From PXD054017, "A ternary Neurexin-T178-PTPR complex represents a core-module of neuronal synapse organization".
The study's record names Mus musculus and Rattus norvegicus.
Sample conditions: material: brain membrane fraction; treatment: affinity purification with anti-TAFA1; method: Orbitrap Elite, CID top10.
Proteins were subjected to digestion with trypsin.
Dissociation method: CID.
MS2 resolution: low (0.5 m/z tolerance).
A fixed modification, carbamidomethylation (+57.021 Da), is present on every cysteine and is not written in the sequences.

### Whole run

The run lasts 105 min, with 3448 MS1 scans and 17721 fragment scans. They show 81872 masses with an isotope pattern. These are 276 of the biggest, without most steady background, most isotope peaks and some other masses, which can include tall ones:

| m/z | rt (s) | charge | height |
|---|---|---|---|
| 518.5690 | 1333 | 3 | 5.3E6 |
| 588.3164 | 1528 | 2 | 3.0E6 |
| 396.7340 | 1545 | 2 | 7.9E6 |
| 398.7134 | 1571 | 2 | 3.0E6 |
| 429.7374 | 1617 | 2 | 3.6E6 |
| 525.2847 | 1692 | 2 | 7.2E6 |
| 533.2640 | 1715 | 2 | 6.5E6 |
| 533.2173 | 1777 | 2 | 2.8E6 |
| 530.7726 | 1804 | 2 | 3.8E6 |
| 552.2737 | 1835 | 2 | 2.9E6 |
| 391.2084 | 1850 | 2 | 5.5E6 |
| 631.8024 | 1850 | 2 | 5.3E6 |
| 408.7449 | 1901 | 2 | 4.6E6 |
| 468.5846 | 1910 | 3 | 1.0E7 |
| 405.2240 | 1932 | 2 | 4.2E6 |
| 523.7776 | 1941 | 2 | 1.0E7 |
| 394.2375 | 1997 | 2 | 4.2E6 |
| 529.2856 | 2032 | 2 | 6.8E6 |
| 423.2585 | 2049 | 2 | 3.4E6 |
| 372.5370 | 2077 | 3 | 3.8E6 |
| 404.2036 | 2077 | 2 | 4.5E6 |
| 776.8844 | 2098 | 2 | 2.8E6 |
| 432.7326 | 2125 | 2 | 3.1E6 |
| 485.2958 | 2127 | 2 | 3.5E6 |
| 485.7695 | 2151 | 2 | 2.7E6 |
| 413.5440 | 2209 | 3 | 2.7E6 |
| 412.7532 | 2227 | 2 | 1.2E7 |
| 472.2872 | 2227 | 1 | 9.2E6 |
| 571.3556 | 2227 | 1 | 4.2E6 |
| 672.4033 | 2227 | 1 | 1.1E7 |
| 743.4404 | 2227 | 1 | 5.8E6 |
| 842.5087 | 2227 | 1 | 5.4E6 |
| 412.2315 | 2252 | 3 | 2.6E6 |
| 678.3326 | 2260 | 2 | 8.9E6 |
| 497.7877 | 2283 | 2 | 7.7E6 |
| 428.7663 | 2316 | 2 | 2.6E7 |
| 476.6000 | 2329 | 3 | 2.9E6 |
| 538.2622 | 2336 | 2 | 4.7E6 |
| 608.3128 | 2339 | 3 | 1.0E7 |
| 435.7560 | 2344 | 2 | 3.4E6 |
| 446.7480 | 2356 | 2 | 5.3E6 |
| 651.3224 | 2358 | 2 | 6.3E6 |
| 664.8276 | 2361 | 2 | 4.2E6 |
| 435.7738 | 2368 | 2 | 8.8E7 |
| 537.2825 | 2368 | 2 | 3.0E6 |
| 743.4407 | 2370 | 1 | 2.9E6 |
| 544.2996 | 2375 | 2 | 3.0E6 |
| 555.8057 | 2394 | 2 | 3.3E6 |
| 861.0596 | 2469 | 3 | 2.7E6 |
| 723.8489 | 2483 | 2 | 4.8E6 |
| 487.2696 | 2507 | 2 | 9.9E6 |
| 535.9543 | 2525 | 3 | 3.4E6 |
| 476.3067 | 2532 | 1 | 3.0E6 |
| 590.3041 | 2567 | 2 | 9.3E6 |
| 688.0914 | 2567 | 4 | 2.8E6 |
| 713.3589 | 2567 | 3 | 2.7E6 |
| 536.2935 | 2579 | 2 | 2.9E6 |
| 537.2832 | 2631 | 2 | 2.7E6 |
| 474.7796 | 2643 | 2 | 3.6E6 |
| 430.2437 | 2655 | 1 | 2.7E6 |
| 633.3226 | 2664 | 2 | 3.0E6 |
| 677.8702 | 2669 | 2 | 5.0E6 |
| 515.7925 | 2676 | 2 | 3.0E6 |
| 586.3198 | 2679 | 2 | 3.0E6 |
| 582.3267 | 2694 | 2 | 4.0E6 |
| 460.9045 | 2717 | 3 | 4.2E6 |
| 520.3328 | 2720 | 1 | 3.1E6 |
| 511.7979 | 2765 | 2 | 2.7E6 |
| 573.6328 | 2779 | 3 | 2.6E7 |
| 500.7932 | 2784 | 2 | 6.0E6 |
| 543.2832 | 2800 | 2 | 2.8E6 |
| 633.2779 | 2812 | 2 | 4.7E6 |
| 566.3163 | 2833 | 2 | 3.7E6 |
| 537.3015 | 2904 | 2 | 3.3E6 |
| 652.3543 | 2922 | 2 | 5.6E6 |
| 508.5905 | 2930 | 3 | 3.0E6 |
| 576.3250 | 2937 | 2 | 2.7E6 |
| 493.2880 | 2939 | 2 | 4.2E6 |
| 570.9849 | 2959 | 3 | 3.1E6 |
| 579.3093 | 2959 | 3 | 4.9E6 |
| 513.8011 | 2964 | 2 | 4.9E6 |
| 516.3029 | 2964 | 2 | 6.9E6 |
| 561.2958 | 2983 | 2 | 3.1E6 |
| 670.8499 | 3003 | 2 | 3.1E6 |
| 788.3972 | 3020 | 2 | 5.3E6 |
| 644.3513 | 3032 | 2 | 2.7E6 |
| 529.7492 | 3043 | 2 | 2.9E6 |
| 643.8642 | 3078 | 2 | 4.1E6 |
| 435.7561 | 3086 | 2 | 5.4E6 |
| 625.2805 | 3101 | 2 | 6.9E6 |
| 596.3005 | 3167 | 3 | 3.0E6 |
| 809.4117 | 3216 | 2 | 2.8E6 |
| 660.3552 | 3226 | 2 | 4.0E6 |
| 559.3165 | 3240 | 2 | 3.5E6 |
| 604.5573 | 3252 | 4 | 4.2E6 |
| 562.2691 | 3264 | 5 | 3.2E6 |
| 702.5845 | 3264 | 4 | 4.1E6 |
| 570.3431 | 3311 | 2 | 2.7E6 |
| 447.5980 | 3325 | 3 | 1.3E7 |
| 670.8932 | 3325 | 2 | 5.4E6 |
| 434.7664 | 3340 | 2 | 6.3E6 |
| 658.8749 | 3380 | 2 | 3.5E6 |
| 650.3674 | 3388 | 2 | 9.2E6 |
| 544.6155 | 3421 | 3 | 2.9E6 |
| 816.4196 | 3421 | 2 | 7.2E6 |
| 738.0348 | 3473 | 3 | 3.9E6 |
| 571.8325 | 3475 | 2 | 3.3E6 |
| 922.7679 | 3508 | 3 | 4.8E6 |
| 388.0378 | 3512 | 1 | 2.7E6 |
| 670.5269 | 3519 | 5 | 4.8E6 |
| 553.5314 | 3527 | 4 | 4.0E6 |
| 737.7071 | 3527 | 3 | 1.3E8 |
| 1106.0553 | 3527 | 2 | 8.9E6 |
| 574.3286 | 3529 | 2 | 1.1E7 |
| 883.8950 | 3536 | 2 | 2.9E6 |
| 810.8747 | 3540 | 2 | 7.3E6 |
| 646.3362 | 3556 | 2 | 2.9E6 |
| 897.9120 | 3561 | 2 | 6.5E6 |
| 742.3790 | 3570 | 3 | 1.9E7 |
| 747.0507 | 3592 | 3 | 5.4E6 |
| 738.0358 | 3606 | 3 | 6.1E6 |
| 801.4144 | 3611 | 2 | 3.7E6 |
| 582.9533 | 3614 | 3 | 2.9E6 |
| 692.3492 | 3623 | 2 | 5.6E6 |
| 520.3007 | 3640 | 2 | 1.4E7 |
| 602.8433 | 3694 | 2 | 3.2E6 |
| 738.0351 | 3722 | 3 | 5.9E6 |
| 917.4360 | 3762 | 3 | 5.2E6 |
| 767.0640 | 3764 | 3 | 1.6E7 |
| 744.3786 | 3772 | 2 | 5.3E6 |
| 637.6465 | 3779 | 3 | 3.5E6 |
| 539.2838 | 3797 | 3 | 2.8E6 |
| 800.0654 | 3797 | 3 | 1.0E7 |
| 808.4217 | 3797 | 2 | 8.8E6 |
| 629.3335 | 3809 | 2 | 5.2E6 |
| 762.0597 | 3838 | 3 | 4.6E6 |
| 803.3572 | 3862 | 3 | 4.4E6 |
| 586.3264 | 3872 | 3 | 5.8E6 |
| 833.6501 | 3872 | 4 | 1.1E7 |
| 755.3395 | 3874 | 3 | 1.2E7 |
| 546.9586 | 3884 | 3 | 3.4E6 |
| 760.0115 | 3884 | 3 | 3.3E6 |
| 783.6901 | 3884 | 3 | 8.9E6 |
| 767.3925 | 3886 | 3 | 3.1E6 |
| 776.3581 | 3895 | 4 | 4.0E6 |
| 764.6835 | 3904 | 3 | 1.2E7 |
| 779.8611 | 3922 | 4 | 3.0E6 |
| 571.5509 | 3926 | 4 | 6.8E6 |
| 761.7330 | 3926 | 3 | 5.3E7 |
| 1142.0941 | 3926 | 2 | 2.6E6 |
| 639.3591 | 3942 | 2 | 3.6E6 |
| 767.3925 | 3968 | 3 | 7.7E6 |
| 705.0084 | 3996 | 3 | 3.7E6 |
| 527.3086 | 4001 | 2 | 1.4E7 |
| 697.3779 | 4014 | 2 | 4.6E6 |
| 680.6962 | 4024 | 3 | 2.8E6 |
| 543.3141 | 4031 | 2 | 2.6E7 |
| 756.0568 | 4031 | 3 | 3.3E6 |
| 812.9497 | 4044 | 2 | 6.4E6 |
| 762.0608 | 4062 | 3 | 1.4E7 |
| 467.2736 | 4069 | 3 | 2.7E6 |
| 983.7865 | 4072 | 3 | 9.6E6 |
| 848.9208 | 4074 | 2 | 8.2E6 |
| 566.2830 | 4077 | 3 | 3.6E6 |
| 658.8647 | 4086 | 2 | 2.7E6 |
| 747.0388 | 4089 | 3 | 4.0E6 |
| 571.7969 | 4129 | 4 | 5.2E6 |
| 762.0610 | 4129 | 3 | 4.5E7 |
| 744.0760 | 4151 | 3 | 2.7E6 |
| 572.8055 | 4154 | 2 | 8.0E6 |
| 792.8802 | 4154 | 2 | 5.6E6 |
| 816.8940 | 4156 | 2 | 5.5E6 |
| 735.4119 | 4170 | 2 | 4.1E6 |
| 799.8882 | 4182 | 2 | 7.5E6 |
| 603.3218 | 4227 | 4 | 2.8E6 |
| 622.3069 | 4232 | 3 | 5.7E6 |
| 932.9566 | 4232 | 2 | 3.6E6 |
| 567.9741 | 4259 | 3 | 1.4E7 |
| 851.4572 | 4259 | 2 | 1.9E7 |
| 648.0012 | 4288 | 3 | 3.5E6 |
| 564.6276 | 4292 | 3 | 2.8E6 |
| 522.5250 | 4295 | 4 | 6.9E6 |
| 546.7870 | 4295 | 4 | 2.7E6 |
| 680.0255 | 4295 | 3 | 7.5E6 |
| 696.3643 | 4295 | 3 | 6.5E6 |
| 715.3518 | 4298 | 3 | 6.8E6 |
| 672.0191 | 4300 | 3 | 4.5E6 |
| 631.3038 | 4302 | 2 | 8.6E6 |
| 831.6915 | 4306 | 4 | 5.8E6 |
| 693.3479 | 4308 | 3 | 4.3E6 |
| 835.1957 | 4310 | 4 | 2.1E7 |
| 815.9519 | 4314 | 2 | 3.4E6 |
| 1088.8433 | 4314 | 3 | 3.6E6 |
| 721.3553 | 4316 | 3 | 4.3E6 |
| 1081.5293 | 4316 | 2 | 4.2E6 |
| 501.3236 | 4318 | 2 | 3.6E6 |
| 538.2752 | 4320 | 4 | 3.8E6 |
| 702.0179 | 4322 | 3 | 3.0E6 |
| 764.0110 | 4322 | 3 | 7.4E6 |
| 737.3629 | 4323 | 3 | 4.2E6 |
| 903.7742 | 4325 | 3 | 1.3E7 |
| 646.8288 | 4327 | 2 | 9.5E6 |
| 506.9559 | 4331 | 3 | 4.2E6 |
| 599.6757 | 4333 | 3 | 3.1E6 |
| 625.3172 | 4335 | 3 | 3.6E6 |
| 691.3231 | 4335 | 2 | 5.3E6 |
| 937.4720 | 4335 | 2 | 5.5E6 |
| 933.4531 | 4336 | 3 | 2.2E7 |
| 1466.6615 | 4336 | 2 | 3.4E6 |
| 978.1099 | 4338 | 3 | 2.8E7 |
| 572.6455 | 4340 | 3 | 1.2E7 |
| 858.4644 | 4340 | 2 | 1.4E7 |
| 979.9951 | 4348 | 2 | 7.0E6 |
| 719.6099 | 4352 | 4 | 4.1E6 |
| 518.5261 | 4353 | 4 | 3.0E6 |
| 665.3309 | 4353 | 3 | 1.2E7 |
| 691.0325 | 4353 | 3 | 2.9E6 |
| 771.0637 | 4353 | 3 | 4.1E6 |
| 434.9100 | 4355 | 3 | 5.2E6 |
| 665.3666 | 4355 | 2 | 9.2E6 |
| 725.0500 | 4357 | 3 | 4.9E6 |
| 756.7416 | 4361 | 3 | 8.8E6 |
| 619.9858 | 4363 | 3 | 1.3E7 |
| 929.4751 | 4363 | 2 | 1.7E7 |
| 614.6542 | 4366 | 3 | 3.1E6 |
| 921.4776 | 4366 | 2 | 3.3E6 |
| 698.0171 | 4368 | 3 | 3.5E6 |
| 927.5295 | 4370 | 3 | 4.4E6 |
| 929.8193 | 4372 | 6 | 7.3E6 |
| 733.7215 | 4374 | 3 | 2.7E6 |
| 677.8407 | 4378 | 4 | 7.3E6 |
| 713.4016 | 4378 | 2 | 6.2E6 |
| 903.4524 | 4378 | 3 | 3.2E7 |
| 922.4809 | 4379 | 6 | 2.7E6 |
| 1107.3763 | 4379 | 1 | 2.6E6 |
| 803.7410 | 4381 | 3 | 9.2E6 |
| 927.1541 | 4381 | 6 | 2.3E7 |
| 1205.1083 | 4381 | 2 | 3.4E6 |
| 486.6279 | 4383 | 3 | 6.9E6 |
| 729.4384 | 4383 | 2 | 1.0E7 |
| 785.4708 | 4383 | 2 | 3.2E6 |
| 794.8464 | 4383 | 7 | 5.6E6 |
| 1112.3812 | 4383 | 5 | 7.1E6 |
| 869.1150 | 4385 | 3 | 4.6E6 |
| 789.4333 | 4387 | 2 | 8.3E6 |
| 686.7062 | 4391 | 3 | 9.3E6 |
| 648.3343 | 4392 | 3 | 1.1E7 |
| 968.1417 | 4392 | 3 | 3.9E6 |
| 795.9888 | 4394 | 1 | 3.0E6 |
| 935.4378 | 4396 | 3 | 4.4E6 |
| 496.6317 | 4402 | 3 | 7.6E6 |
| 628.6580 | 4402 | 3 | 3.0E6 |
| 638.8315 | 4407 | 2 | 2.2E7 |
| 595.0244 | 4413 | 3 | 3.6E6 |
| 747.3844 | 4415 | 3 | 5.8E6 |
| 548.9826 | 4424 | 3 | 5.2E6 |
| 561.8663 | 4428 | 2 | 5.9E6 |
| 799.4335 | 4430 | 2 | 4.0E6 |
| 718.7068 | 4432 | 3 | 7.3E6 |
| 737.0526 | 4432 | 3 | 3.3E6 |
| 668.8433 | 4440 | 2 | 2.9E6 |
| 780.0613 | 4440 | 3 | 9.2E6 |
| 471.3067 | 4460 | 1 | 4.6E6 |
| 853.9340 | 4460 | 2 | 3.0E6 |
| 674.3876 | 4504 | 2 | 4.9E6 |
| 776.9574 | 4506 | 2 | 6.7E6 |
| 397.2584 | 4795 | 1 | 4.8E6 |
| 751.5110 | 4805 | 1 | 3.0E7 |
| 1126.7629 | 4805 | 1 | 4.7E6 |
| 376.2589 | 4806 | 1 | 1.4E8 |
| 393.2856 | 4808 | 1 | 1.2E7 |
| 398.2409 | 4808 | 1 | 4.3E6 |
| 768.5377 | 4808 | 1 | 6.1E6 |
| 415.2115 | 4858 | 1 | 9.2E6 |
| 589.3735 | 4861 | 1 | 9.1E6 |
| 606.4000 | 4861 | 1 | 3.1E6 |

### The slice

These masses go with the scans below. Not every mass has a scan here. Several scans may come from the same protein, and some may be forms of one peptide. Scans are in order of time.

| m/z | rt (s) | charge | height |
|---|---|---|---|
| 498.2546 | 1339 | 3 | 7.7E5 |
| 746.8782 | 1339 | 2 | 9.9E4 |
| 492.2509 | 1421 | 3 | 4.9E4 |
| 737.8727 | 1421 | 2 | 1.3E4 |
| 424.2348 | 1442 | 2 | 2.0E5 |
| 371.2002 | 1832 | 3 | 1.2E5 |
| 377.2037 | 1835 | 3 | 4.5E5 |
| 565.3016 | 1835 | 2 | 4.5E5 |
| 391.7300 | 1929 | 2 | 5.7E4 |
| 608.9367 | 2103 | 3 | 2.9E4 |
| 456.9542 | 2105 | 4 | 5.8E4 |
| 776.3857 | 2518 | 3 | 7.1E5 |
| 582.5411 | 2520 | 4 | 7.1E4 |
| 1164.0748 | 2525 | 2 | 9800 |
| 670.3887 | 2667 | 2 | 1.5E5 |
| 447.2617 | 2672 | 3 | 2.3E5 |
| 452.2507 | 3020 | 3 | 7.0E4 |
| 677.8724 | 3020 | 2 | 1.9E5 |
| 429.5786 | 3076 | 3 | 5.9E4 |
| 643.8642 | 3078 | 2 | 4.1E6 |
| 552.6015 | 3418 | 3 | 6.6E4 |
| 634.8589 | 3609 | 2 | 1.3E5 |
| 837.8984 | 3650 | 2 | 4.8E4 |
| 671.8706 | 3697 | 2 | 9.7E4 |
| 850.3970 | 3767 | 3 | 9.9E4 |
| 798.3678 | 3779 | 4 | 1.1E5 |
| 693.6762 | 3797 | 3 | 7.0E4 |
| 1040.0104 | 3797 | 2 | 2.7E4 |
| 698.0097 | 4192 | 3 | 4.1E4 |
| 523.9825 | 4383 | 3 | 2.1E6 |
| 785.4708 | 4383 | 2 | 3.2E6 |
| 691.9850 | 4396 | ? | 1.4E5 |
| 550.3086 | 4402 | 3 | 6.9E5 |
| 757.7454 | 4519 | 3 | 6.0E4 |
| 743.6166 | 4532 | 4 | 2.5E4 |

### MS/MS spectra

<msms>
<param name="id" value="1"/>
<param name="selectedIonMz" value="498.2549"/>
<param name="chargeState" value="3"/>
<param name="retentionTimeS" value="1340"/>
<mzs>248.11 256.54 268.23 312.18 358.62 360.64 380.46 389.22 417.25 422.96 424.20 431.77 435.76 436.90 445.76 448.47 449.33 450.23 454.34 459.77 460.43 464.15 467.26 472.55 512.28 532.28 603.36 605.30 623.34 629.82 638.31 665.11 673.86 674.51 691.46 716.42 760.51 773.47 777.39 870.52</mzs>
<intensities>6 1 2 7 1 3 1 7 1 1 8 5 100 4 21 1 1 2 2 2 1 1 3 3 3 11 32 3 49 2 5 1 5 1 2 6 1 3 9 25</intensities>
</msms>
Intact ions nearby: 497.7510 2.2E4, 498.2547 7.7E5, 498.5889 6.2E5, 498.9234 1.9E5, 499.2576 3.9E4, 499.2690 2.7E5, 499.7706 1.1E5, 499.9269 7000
Call: HTQGAQPGLADQAAK, secure, 99%
Source protein: SRC kinase signaling inhibitor 1 (Srcin1, Q9QWI6)
Labelled peaks: b5++ 248.11; b6++ 312.18; b7++ 360.64; b8++ 389.22; b4 424.20; y9++ 435.76; b9++ 445.76; a5 467.26; y5 532.28; y6 603.36; b6-H2O 605.30; b6 623.34; b13++ 638.31; b14++ 673.86; y7 716.42; y8 773.47; b8 777.39; y9 870.52

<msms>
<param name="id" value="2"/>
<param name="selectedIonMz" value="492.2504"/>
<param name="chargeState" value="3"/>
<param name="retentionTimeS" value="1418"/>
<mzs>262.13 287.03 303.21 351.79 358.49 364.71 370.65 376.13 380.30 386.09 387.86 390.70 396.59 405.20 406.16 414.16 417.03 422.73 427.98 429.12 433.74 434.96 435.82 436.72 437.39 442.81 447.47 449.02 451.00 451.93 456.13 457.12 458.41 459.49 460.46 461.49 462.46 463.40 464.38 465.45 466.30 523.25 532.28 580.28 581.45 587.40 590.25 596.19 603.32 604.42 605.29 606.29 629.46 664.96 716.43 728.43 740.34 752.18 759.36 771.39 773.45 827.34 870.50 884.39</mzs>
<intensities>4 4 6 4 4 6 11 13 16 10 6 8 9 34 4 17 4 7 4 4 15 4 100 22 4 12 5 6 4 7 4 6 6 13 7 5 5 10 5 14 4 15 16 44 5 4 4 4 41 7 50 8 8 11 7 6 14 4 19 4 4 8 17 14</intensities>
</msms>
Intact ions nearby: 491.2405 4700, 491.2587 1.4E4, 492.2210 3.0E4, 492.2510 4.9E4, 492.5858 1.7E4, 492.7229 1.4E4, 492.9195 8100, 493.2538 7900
Relative to scan 1, the neutral mass is about 18.01 Da lighter. Recurring here: scan 1's y5, y6, y7, y8, y9 and y9++. Moved by the same mass, divided by the ion's charge: scan 1's b6 to 605.29, b7++ to 351.79, b8 to 759.36, b8++ to 380.30, b13++ to 629.46.
Call: HT[Dehydrated]QGAQPGLADQAAK, probable, 85%
Source protein: SRC kinase signaling inhibitor 1 (Srcin1, Q9QWI6)
Labelled peaks: b7++ 351.79; b8++ 380.30; y9++ 435.82; b10-H2O++ 463.40; y5 532.28; y6 603.32; y6 isotope 604.42; b6 605.29; b6 isotope 606.29; b13++ 629.46; b14++ 664.96; y7 716.43; b8 759.36; y8 773.45; y9 870.50

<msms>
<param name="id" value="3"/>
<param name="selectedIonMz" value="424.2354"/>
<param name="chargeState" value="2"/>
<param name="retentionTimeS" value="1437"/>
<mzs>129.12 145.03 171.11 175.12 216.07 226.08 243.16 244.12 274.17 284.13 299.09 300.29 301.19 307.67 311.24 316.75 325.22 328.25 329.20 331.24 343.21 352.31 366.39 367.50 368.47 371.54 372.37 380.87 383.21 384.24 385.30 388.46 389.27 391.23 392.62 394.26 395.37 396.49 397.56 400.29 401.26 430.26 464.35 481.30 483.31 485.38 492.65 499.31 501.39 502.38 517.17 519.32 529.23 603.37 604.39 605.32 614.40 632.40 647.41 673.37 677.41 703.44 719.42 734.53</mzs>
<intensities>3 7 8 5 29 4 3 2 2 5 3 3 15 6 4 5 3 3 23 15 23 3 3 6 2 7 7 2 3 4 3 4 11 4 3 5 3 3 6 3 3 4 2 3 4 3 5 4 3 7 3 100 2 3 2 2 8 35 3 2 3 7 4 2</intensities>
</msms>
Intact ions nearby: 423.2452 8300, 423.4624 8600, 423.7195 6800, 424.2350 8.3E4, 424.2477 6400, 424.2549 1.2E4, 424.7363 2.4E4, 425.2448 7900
Call: RSSSTIS[Dehydrated]K, favoured, 80%
Source protein: Potassium voltage-gated channel subfamily A member 1 (Kcna1, P16388), if the peptide is right
Labelled peaks: b2-H2O 226.08; y3-H2O 311.24; y3 329.20; b3 331.24; b4-H2O 400.29; b4-NH3 401.26; y4 430.26; y5-H2O 499.31; b5-H2O 501.39; b5-NH3 502.38; b5 519.32; b6-H2O 614.40; b6 632.40

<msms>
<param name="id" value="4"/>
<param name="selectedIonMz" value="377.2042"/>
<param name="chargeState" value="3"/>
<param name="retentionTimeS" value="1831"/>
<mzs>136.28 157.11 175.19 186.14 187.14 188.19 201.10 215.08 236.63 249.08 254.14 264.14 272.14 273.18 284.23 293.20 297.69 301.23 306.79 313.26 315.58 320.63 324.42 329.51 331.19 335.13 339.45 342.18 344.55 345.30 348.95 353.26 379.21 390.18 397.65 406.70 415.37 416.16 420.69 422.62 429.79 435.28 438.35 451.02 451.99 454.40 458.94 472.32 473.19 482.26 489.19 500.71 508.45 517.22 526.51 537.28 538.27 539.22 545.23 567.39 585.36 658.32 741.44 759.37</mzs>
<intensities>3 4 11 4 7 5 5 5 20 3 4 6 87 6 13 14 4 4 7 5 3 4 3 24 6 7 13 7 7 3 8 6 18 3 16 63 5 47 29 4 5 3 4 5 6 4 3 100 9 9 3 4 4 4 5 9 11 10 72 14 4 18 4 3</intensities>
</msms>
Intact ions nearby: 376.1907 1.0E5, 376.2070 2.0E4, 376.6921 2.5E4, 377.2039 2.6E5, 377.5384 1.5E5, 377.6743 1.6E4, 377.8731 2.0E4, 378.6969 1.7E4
Call: RGSDELTVPR, secure, 99%
Source protein: SRC kinase signaling inhibitor 1 (Srcin1, Q9QWI6)
Labelled peaks: y1-H2O 157.11; y1 175.19; y4++ 236.63; y2-H2O 254.14; y2 272.14; y5-H2O++ or b3-NH3 284.23; y5++ 293.20; b3 301.23; b6++ 329.51; y6-H2O++ 348.95; y3-H2O 353.26; y7++ 415.37; b4 416.16; b8-H2O++ 420.69; b8++ 429.79; y8++ 458.94; y4 472.32; y4 isotope 473.19; b5 545.23; y5-H2O 567.39; y5 585.36; b6 658.32; b7 759.37

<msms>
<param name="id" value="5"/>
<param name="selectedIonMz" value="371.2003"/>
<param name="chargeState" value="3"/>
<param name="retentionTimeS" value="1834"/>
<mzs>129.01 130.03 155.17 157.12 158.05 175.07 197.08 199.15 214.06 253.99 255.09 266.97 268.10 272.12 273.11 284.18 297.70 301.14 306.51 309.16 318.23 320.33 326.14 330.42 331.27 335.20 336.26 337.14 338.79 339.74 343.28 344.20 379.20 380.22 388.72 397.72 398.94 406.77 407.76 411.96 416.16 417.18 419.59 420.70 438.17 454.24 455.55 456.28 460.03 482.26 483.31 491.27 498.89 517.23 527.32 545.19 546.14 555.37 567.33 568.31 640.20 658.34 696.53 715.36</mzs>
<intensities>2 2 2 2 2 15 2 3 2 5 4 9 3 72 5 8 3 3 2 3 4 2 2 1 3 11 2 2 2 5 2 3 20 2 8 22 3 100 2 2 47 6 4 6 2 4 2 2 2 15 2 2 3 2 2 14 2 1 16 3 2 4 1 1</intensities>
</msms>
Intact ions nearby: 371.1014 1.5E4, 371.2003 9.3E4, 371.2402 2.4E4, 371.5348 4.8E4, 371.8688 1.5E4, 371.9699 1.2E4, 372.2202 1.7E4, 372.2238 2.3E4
Call: RGSDELT[Dehydrated]VPR, outside chance, 35%
Source protein: SRC kinase signaling inhibitor 1 (Srcin1, Q9QWI6), if the peptide is right
Labelled peaks: y1-H2O 157.12; y1-NH3 158.05; y1 175.07; y2 272.12; b3 301.14; b4 416.16; b4 isotope 417.18; b8++ 420.70; y4 454.24; b5 545.19; b5 isotope 546.14; y5 567.33; y5 isotope 568.31; b6 658.34

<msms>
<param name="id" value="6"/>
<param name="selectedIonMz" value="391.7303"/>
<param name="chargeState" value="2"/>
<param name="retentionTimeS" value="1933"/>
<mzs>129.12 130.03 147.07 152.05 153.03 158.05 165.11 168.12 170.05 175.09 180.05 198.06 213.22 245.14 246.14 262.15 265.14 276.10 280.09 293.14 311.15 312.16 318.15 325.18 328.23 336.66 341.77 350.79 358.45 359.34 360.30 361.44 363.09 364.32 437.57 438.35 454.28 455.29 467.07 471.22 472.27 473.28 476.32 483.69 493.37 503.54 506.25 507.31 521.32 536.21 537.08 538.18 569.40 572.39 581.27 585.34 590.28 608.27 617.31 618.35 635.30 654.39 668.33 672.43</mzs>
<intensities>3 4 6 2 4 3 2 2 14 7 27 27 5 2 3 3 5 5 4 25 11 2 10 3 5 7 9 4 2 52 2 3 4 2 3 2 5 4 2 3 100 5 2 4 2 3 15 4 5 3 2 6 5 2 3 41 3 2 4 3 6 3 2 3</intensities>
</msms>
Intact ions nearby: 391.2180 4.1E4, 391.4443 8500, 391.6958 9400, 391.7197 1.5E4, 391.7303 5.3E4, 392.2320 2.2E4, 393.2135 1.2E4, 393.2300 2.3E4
Call: no reliable match

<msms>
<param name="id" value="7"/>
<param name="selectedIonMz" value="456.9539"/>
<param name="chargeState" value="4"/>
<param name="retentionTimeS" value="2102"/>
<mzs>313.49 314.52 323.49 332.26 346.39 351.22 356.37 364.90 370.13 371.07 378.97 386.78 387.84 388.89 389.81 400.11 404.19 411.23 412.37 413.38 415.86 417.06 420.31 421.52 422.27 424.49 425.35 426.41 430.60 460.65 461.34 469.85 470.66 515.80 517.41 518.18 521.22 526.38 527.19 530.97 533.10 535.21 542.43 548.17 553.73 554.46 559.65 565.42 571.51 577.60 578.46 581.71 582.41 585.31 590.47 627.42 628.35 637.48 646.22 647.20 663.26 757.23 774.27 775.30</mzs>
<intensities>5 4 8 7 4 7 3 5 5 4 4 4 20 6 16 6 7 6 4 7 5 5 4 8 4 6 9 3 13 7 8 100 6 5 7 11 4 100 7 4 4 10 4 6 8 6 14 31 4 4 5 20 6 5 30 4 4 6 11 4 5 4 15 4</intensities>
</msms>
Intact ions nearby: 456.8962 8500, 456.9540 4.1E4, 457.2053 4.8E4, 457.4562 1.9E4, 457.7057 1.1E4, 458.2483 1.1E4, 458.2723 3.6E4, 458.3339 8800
Call: MPCEQQICSHELHR, secure, 99%
Source protein: Isoform 2 of ERC protein 2 (Erc2, Q6PH08-2)
Labelled peaks: b6++ or y9-H2O+++ 387.84; y6++ 389.81; y3 425.35; y3 isotope 426.41; y7++ 469.85; b4 518.18; y8++ 526.38; y13+++ 565.42; y9++ 590.47; b5 646.22; b5 isotope 647.20; b6 774.27; b6 isotope 775.30

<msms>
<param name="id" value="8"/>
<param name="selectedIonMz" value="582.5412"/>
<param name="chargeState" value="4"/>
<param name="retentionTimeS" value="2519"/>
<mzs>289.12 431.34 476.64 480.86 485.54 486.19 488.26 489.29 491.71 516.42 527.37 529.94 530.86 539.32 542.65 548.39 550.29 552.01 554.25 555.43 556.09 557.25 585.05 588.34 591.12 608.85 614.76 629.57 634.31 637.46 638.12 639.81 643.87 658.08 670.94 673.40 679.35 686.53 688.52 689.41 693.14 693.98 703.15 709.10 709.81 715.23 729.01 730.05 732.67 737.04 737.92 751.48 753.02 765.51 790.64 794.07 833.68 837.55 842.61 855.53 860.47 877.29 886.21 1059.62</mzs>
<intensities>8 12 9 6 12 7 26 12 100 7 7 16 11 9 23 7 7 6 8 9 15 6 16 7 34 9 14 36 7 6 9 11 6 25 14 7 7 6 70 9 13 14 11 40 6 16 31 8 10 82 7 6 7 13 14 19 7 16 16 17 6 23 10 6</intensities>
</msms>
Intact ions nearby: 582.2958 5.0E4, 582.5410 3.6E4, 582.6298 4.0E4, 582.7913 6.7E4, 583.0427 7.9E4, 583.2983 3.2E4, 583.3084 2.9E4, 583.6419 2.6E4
Call: LADVSAPSGGPPPPHSPYSGPPSR, secure, 99%
Source protein: SRC kinase signaling inhibitor 1 (Srcin1, Q9QWI6)
Labelled peaks: b5 486.19; y14+++ 491.71; b12-H2O++ 516.42; y16+++ 529.94; b6-H2O 539.32; y18+++ 591.12; y19+++ 614.76; y12++ 639.81; y20+++ 643.87; y13-H2O++ 679.35; y13++ 688.52; y22+++ 715.23; y14++ 737.04; y15++ 765.51; y16++ 794.07; y17++ or b10-H2O 837.55; b10 or b18-H2O++ 855.53; y8 860.47; y18++ 886.21

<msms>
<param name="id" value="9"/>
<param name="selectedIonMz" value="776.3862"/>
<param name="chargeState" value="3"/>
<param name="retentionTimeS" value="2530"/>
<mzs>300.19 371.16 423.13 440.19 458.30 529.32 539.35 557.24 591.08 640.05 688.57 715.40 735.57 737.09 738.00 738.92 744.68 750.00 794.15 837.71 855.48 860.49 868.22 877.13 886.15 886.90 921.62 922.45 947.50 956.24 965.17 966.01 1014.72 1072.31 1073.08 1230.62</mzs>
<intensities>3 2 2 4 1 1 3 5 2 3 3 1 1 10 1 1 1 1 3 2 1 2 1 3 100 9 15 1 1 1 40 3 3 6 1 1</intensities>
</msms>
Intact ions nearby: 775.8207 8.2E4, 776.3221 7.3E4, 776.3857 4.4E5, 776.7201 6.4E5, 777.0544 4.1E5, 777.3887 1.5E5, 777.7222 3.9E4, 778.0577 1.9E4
Same neutral mass as scan 8, in a different charge state and at about the same time. Shared peaks include that scan's y12++, y13++, y14++, y16++ and y18++.
Call: LADVSAPSGGPPPPHSPYSGPPSR, secure, 99%
Source protein: SRC kinase signaling inhibitor 1 (Srcin1, Q9QWI6)
Labelled peaks: b3 300.19; b6-H2O 539.35; b6 557.24; y12++ 640.05; y13++ 688.57; y14++ 737.09; y16++ 794.15; y18-H2O++ 877.13; y18++ 886.15; y19++ 921.62; y20++ 965.17; y21++ 1014.72; y22++ 1072.31

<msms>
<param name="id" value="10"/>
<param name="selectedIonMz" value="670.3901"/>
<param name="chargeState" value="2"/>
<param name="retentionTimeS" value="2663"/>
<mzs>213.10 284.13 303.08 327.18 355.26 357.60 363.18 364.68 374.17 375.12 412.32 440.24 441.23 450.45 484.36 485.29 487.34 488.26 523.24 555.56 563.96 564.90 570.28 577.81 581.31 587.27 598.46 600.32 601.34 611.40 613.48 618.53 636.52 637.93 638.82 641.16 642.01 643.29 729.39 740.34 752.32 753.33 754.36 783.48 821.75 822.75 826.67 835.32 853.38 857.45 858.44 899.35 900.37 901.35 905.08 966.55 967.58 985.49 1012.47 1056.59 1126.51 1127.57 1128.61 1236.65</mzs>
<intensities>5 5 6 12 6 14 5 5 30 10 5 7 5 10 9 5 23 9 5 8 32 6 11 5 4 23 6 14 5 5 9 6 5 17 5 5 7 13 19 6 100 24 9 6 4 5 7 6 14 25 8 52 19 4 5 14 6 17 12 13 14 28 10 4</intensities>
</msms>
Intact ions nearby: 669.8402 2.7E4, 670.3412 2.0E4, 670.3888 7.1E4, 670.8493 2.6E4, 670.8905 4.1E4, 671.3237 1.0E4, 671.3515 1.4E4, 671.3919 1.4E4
Call: IVAAQQELLAQR, secure, 99%
Source protein: IQ motif and Sec7 domain 1 (Iqsec1, A0A1D5RM83)
Labelled peaks: b2 213.10; b3 284.13; y2 303.08; a4 327.18; b4 355.26; y3 374.17; y3 isotope 375.12; y8-H2O++ 484.36; y4 487.34; y4 isotope 488.26; y10++ 563.96; y5 600.32; y5 isotope 601.34; b6 611.40; y6 729.39; b7 740.34; b8 853.38; y7 857.45; y7 isotope 858.44; b9 966.55; y8 985.49; y9 1056.59; y10 1127.57; y10 isotope 1128.61

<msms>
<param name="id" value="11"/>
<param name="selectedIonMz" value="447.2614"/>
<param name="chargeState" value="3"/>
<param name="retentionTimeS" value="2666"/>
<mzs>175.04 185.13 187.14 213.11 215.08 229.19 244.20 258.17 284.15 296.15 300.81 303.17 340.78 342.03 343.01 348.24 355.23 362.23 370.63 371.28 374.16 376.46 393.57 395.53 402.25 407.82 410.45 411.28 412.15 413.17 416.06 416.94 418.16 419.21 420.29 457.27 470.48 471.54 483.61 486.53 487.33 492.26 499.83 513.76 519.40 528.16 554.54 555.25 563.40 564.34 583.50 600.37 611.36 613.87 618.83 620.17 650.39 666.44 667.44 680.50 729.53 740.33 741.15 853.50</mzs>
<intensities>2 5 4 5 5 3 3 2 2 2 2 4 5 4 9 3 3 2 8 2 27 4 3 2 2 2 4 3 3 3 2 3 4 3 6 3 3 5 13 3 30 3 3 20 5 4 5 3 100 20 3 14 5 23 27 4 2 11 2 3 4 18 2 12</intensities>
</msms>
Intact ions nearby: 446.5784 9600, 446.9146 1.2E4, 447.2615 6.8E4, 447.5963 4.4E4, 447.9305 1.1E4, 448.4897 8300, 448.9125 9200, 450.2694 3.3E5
Same neutral mass as scan 10, in a different charge state and at about the same time. The peaks in common include that scan's b4, b6, b7, b8, y2, y3, y4 and y5.
Call: IVAAQQELLAQR, secure, 99%
Source protein: IQ motif and Sec7 domain 1 (Iqsec1, A0A1D5RM83)
Labelled peaks: y1 175.04; a2 185.13; b2 213.11; b3 284.15; y2 303.17; b4 355.23; b7++ 370.63; y3 374.16; b9++ 483.61; y4 487.33; y5 600.37; b6 611.36; y11++ 613.87; b7 740.33; b7 isotope 741.15; b8 853.50

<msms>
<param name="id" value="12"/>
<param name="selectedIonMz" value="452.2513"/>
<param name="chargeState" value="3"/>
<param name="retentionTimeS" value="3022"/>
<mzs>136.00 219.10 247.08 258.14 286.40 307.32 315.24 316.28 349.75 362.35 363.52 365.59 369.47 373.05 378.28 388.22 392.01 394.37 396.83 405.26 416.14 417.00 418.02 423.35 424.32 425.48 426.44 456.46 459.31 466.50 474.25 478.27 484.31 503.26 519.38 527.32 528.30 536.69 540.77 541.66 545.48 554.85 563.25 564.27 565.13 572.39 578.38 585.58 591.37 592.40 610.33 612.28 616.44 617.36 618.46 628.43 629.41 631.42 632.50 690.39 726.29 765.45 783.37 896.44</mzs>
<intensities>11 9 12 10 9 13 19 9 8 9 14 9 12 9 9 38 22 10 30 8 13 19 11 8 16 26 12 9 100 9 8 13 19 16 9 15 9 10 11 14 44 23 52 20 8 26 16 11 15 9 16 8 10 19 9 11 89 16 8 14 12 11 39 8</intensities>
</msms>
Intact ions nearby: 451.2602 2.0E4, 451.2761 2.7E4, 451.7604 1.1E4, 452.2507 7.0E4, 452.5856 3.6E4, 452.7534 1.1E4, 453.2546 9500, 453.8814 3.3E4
Call: VFASTGYGIAIQK, secure, 99%
Source protein: Glutamate receptor ionotropic, NMDA 2B (Grin2b, Q01097)
Labelled peaks: immonium Y 136.00; b2 247.08; y2-NH3 258.14; y6++ 315.24; y3 388.22; y7++ 396.83; b4 405.26; y8++ 425.48; y4 459.31; a5 478.27; b10++ 484.31; y10++ 519.38; b11++ 540.77; y11++ 554.85; b6 563.25; b6 isotope 564.27; y5 572.39; y6-NH3 612.28; y12++ 628.43; y6 629.41; b7 726.29; b8 783.37; b9 896.44

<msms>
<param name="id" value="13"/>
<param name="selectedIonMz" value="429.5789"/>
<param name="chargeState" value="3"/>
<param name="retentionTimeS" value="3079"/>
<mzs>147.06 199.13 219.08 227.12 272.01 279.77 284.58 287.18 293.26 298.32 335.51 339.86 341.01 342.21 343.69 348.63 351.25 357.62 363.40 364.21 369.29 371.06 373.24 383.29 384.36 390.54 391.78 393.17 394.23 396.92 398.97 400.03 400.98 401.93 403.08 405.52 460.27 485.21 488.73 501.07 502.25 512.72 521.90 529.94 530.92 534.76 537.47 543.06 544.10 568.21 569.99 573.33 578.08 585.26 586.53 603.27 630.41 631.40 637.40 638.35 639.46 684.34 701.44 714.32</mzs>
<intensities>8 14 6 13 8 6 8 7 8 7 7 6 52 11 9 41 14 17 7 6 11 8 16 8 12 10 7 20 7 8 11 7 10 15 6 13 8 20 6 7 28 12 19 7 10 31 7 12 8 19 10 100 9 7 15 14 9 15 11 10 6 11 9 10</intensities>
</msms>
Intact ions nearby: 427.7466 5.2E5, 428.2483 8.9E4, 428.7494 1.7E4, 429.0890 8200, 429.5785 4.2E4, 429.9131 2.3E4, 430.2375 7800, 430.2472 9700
Call: LLEETQAELLK, secure, 99%
Source protein: SRC kinase signaling inhibitor 1 (Srcin1, Q9QWI6)
Labelled peaks: y1 147.06; a2 199.13; b2 227.12; y5++ 287.18; b6-H2O++ 348.63; y6++ 351.25; b6++ 357.62; y3 373.24; b7-H2O++ 384.36; y7++ 401.93; b4 485.21; y4 502.25; y9++ 530.92; b5-H2O 568.21; y5 573.33; y6 701.44; b6 714.32

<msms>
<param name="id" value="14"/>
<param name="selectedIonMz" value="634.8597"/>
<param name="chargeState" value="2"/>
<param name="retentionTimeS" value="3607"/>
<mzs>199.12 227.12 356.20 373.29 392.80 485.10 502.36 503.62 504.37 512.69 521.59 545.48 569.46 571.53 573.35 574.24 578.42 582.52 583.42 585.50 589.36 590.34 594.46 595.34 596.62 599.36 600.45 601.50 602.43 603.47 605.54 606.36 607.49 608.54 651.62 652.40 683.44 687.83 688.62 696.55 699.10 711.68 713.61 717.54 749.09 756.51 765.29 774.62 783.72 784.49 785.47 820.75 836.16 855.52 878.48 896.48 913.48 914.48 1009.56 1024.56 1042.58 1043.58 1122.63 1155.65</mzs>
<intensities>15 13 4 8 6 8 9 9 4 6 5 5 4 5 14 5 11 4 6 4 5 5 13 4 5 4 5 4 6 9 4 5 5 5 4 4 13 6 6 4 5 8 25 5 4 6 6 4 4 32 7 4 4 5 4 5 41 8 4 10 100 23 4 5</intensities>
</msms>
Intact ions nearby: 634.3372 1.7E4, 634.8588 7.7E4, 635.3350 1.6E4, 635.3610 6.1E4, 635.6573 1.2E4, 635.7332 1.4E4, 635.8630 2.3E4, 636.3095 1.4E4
Compared with scan 13, the neutral mass is about 18.01 Da lighter. Recurring here: scan 13's b2, y3, y4 and y5. Moved by the same mass, divided by the ion's charge: scan 13's y7++ to 392.80.
Call: LLEET[Dehydrated]QAELLK, uncertain, 55%; or LLEETQAE[Dehydrated]LLK, outside chance, 10%
Too few site-determining ions to place the modification firmly.
Source protein: SRC kinase signaling inhibitor 1 (Srcin1, Q9QWI6), if the peptide is right
Labelled peaks for the leading candidate: a2 199.12; b2 227.12; b3 356.20; y3 373.29; y7++ 392.80; y4 502.36; y5 573.35; y5 isotope 574.24; y10++ 578.42; y6-H2O 683.44; y7 784.49; y7 isotope 785.47; b8-H2O 878.48; y8 913.48; y8 isotope 914.48; b9 1009.56; y9-H2O 1024.56; y9 1042.58; y9 isotope 1043.58; b10 1122.63; y10 1155.65

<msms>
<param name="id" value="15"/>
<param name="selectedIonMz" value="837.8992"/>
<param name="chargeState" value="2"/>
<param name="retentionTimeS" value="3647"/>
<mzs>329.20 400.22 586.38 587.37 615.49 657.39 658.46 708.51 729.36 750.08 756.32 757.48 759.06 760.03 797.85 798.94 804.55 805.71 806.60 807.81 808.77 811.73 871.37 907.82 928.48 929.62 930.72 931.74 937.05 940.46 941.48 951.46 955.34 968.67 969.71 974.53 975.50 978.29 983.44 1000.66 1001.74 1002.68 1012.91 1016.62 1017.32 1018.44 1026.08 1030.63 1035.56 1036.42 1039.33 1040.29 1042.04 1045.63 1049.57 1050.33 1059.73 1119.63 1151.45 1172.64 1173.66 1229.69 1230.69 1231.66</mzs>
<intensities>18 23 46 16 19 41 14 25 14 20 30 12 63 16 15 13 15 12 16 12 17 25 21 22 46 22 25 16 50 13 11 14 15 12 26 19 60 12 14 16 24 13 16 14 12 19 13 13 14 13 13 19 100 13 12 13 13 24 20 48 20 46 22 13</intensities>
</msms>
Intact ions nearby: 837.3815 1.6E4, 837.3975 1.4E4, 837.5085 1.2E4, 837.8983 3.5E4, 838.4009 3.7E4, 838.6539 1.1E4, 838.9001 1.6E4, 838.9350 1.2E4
Call: SATGEGPFGDVAWAGPR, secure, 99%
Source protein: Potassium voltage-gated channel subfamily KQT member 2 (Kcnq2, O88943, Rattus norvegicus)
Labelled peaks: y3 329.20; y4 400.22; y5 586.38; y5 isotope 587.37; y12++ 615.49; y6 657.39; y6 isotope 658.46; y14++ 708.51; b8-H2O 729.36; y7 756.32; y7 isotope 757.48; y15++ 759.06; y8 871.37; y9 928.48; y9 isotope 929.62; b11 1018.44; y11 1172.64; y11 isotope 1173.66; y12 1229.69; y12 isotope 1230.69

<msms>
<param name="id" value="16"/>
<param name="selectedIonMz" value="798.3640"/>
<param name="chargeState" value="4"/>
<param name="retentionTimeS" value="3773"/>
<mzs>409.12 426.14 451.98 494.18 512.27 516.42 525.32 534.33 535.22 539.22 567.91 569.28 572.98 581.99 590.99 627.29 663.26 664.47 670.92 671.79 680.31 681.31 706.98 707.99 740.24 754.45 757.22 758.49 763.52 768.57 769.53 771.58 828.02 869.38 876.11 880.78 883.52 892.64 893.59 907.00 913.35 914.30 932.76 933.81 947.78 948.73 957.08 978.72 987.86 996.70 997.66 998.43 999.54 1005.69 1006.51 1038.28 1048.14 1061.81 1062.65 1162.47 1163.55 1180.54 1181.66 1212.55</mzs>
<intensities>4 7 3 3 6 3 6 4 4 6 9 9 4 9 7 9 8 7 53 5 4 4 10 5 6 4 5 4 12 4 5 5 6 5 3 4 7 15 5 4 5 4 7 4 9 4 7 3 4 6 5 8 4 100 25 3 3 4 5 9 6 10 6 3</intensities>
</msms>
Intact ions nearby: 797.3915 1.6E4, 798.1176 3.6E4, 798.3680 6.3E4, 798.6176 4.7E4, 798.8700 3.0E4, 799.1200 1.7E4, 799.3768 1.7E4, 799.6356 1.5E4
Call: EAGHGTQKEEIPEEELAEDVEEIDHAER as its M+1 isotope, uncertain, 50%; or EAGHGTQ[Deamidated]KEEIPEEELAEDVEEIDHAER, outside chance, 5%
A deamidated peptide is hard to tell from a heavier isotope of the unmodified one.
Source protein: Plasma membrane calcium-transporting ATPase 1 (Atp2b1, G5E829), if the peptide is right
Labelled peaks for the leading candidate: y4-H2O 494.18; y4 512.27; b11-H2O++ 581.99; y5 627.29; b7-H2O 663.26; y17+++ 670.92; y12++ 706.98; y6 740.24; y13++ 763.52; y14++ 828.02; y7 869.38; y15++ 892.64; y8 998.43; y8 isotope 999.54; y17++ 1005.69; b11-H2O 1162.47; b11 1180.54; b11 isotope 1181.66; y10 1212.55

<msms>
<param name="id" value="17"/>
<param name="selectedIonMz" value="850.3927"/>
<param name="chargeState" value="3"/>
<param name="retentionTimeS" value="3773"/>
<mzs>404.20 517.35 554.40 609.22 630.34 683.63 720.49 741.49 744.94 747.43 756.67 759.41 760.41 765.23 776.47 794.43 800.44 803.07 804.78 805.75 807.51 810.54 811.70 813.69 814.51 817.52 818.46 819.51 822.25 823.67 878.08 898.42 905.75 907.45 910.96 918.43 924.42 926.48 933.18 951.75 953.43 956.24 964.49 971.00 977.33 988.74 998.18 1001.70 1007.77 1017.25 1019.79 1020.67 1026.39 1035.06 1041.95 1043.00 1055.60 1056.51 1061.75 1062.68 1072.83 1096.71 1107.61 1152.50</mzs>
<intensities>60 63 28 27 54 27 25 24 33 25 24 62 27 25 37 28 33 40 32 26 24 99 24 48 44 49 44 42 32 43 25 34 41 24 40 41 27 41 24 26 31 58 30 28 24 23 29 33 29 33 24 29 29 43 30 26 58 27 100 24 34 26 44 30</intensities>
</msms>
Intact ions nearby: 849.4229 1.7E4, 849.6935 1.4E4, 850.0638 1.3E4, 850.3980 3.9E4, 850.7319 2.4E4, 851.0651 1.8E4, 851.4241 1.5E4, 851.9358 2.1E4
Call: IAQLEEELEEEQ[Deamidated]SNM[Oxidation]ELLNDR, uncertain, 50%; or IAQ[Deamidated]LEEELEEEQSNM[Oxidation]ELLNDR, outside chance, 25%; or IAQLEEELEEEQSNM[Oxidation]ELLNDR as its M+1 isotope, outside chance, 20%
Source protein: Myosin-10 (Myh10, Q61879)
Labelled peaks for the leading candidate: y3 404.20; y4 517.35; y9++ 554.40; y5 630.34; y11++ 683.63; y6 759.41; y6 isotope 760.41; y15-H2O++ 924.42; b8 926.48; y16++ 998.18; b17++ 1017.25; b9 1055.60; b9 isotope 1056.51; y9 1107.61

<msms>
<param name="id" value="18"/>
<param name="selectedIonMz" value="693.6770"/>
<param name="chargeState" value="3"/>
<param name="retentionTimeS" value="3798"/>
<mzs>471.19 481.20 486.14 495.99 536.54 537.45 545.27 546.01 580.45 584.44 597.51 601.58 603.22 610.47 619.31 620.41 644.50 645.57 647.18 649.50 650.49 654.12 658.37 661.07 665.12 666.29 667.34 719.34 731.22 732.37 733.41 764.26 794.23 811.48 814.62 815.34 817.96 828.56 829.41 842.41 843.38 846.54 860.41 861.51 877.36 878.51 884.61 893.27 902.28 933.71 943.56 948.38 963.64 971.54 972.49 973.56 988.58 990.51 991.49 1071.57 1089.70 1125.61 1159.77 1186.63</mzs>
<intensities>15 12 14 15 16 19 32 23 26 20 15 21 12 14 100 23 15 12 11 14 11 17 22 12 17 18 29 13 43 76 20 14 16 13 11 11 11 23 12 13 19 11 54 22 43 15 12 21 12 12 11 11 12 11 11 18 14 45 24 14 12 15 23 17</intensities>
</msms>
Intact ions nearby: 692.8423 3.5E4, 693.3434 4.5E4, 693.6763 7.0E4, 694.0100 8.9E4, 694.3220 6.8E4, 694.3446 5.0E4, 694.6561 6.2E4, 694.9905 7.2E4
Call: YLNDEELITQQLN[Deamidated]DLEK, probable, 95%
Source protein: SRC kinase signaling inhibitor 1 (Srcin1, Q9QWI6)
Labelled peaks: b8++ 495.99; y9++ 545.27; b10++ 610.47; y5 619.31; y5 isotope 620.41; y11++ 658.37; b12++ 731.22; y6 732.37; y6 isotope 733.41; b6 764.26; y7-H2O 842.41; y7-NH3 843.38; y7 860.41; y7 isotope 861.51; b7 877.36; b7 isotope 878.51; b8-H2O 972.49; y8 988.58; b8 990.51; b8 isotope 991.49

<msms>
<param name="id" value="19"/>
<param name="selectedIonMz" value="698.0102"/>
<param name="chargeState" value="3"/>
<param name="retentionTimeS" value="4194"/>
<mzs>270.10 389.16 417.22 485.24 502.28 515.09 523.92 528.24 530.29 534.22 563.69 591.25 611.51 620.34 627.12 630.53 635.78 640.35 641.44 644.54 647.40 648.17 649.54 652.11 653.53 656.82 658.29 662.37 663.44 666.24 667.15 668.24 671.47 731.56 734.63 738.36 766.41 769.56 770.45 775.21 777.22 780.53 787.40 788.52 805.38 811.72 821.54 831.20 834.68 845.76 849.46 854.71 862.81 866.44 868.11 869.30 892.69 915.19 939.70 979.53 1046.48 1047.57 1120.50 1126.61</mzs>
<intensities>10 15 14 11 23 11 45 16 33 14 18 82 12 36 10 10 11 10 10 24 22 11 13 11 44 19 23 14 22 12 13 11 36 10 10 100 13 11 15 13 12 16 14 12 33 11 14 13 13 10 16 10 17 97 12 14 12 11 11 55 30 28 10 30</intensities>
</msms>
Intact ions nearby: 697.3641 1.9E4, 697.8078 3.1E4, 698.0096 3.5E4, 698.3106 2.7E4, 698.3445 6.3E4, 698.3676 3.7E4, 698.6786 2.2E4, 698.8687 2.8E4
Call: NMANLSGVN[Deamidated]GSPQSALDFIR, favoured, 75%
Source protein: Glutamate receptor ionotropic, NMDA 2B (Grin2b, Q01097), if the peptide is right
Labelled peaks: b11++ 523.92; y12++ 653.53; y5 663.44; y14++ 731.56; y6 734.63; b8-NH3 770.45; y15++ 775.21; b8 787.40; y7 821.54; b11 or y9 1046.48

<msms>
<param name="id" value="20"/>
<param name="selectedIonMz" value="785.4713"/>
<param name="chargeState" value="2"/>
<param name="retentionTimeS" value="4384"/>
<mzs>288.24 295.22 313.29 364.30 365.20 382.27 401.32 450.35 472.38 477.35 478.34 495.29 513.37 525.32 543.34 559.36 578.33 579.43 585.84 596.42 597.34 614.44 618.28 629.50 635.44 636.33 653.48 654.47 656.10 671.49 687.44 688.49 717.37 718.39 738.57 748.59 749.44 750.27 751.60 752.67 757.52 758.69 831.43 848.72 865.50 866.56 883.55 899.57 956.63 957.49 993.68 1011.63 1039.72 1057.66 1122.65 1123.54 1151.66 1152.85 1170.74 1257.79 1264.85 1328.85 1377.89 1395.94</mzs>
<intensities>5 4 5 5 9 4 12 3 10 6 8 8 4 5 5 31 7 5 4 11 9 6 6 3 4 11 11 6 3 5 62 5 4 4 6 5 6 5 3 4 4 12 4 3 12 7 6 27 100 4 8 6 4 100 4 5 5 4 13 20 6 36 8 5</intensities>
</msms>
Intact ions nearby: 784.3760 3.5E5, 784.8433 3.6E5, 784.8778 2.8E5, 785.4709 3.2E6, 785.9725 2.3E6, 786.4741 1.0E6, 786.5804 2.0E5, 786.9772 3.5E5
Call: QIASLTGLVQSALLR, secure, 99%
Source protein: SRC kinase signaling inhibitor 1 (Srcin1, Q9QWI6)
Labelled peaks: y2 288.24; b3-H2O 295.22; b3 313.29; b4-H2O 382.27; y3 401.32; y8++ 450.35; y4 472.38; b5-H2O 495.29; b5 513.37; y5 559.36; b6-H2O 596.42; b6 614.44; y12++ 629.50; b7-H2O 653.48; b7 671.49; y6 687.44; y6 isotope 688.49; b9-H2O 865.50; b9 883.55; y8 899.57; y9 956.63; y9 isotope 957.49; b10-H2O 993.68; b10 1011.63; y10-H2O 1039.72; y10 1057.66; b12-H2O 1151.66; b12-H2O isotope 1152.85; y11 1170.74; y12 1257.79; b13-H2O 1264.85; y13 1328.85; b14-H2O 1377.89; b14 1395.94

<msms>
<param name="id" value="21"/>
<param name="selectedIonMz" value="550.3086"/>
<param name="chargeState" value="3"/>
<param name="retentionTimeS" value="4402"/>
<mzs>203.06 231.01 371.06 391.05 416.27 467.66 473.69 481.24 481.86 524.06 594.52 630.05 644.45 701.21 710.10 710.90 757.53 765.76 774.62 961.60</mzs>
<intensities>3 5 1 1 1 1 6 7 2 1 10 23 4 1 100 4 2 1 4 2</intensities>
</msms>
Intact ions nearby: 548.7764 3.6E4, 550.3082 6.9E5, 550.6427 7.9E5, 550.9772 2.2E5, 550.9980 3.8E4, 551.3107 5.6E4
Call: TECALLGFLLDLKR, uncertain, 50%; or TECALLGFILDLKR, uncertain, 50%
The I/L forms fit the peaks equally well.
Source protein: Plasma membrane calcium-transporting ATPase 1 (Atp2b1, G5E829) (or a close relative)
Labelled peaks for the leading candidate: a2 203.06; b2 231.01; y3 416.27; y12+++ 473.69; y8++ 481.24; y10++ 594.52; y11++ 630.05; y5 644.45; y12++ 710.10; y6 757.53; y13++ 774.62; y8 961.60

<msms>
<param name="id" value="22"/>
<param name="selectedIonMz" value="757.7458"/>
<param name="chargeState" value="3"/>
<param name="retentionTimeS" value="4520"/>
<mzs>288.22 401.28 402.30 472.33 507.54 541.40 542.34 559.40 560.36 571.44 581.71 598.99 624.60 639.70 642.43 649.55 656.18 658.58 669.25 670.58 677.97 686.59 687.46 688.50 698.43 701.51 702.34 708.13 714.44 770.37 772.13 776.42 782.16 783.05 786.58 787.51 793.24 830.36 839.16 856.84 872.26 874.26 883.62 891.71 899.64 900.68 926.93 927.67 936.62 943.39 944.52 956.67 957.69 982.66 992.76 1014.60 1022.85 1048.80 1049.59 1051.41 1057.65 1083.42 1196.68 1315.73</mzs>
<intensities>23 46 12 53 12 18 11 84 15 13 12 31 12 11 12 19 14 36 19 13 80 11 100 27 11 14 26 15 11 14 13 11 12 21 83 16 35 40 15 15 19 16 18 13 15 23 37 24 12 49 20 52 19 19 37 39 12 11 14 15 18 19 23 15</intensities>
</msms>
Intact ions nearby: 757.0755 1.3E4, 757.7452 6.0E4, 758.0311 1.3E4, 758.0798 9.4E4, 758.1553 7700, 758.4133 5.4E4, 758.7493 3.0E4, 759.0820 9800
Call: ME[Dehydrated]AMEKQIASLTGLVQSALLR, uncertain, 40%; or MEAME[Dehydrated]KQIASLTGLVQSALLR, outside chance, 35%
Too few site-determining ions to place the modification firmly.
Source protein: SRC kinase signaling inhibitor 1 (Srcin1, Q9QWI6), if the peptide is right
Labelled peaks for the leading candidate: y2 288.22; y3 401.28; y3 isotope 402.30; y4 472.33; y5-H2O 541.40; y5 559.40; y5 isotope 560.36; b11-H2O++ 598.99; b12-H2O++ 649.55; b12++ 658.58; b13-H2O++ 677.97; y6 687.46; y6 isotope 688.50; b6 702.34; y20+++ 714.44; y7 786.58; y7 isotope 787.51; b15++ 793.24; b7 830.36; b16++ 856.84; b17-H2O++ 891.71; y8 899.64; b17++ 900.68; b8 943.39; b8 isotope 944.52; y9 956.67; y9 isotope 957.69; b19++ 992.76; b9 1014.60; y10 1057.65; b12 1315.73

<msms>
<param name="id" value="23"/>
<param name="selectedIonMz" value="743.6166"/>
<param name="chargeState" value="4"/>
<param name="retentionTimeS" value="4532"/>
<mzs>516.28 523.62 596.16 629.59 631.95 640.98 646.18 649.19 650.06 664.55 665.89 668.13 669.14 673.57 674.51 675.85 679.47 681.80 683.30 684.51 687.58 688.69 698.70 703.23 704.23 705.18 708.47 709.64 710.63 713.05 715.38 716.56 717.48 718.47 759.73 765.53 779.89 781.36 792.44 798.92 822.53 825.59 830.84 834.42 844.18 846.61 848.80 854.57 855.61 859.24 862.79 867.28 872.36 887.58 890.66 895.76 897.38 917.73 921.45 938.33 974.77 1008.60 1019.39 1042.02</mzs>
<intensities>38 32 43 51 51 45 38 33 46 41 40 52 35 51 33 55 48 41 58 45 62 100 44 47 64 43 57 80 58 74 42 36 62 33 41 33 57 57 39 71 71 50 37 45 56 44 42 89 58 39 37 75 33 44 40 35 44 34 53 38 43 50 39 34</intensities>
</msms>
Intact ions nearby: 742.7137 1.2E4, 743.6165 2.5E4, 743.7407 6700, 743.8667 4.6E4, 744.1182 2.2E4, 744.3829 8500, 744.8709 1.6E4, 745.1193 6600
Call: MRECDGLTDALLYVIQSALGSSEIDSK, probable, 90%
Source protein: Catenin delta-2 (Ctnnd2, O35927)
Labelled peaks: y13++ 668.13; y14++ 717.48; y7 765.53; y15++ 798.92; y8 822.53

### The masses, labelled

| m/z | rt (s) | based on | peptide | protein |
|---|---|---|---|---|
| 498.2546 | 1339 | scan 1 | HTQGAQPGLADQAAK | Srcin1 |
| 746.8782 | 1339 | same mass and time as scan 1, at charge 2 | HTQGAQPGLADQAAK | Srcin1 |
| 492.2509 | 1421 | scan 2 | HT[Dehydrated]QGAQPGLADQAAK | Srcin1 |
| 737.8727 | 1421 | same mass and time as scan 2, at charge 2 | HT[Dehydrated]QGAQPGLADQAAK | Srcin1 |
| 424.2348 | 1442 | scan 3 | RSSSTIS[Dehydrated]K (uncertain) | Kcna1, if the peptide is right |
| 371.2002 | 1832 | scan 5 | RGSDELT[Dehydrated]VPR (only a guess) | Srcin1, if the peptide is right |
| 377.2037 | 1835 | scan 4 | RGSDELTVPR | Srcin1 |
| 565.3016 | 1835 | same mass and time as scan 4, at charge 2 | RGSDELTVPR | Srcin1 |
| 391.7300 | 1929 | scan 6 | unlabelled | - |
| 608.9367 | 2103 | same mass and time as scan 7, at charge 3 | MPCEQQICSHELHR | Erc2 |
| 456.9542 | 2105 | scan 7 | MPCEQQICSHELHR | Erc2 |
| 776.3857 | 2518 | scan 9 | LADVSAPSGGPPPPHSPYSGPPSR | Srcin1 |
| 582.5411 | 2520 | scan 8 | LADVSAPSGGPPPPHSPYSGPPSR | Srcin1 |
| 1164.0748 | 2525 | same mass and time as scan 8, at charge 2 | LADVSAPSGGPPPPHSPYSGPPSR | Srcin1 |
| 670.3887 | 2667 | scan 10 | IVAAQQELLAQR | Iqsec1 |
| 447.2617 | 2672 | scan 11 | IVAAQQELLAQR | Iqsec1 |
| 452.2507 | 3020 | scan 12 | VFASTGYGIAIQK | Grin2b |
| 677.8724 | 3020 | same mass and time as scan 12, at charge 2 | VFASTGYGIAIQK | Grin2b |
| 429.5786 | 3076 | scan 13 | LLEETQAELLK | Srcin1 |
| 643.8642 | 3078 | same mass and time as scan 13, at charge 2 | LLEETQAELLK | Srcin1 |
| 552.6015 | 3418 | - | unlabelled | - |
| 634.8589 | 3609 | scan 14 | LLEET[Dehydrated]QAELLK (uncertain) | Srcin1, if the peptide is right |
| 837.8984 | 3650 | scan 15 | SATGEGPFGDVAWAGPR | Kcnq2 |
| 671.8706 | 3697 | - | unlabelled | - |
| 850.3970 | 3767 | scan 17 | IAQLEEELEEEQ[Deamidated]SNM[Oxidation]ELLNDR (modification uncertain) | Myh10 |
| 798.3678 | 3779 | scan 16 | EAGHGTQKEEIPEEELAEDVEEIDHAER as its M+1 isotope (uncertain) | Atp2b1, if the peptide is right |
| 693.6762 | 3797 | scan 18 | YLNDEELITQQLN[Deamidated]DLEK | Srcin1 |
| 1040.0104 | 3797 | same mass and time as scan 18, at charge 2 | YLNDEELITQQLN[Deamidated]DLEK | Srcin1 |
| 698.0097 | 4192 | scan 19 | NMANLSGVN[Deamidated]GSPQSALDFIR (uncertain) | Grin2b, if the peptide is right |
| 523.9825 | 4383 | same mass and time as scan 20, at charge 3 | QIASLTGLVQSALLR | Srcin1 |
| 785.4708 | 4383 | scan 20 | QIASLTGLVQSALLR | Srcin1 |
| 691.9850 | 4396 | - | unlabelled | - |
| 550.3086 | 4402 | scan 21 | TECALLGFLLDLKR (I or L uncertain) | Atp2b1 (or a close relative) |
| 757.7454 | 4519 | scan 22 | ME[Dehydrated]AMEKQIASLTGLVQSALLR (only a guess) | Srcin1, if the peptide is right |
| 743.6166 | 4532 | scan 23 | MRECDGLTDALLYVIQSALGSSEIDSK | Ctnnd2 |

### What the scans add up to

- Scans 1, 2, 4, 8, 9, 13, 18 and 20: 6 peptides of SRC kinase signaling inhibitor 1 (Srcin1, Q9QWI6). These scans cover residues 189-203, 544-567, 642-656, 789-805, 1000-1010 and 1052-1061 of its 1250 residues. Scans 5, 14 and 22 may belong here too.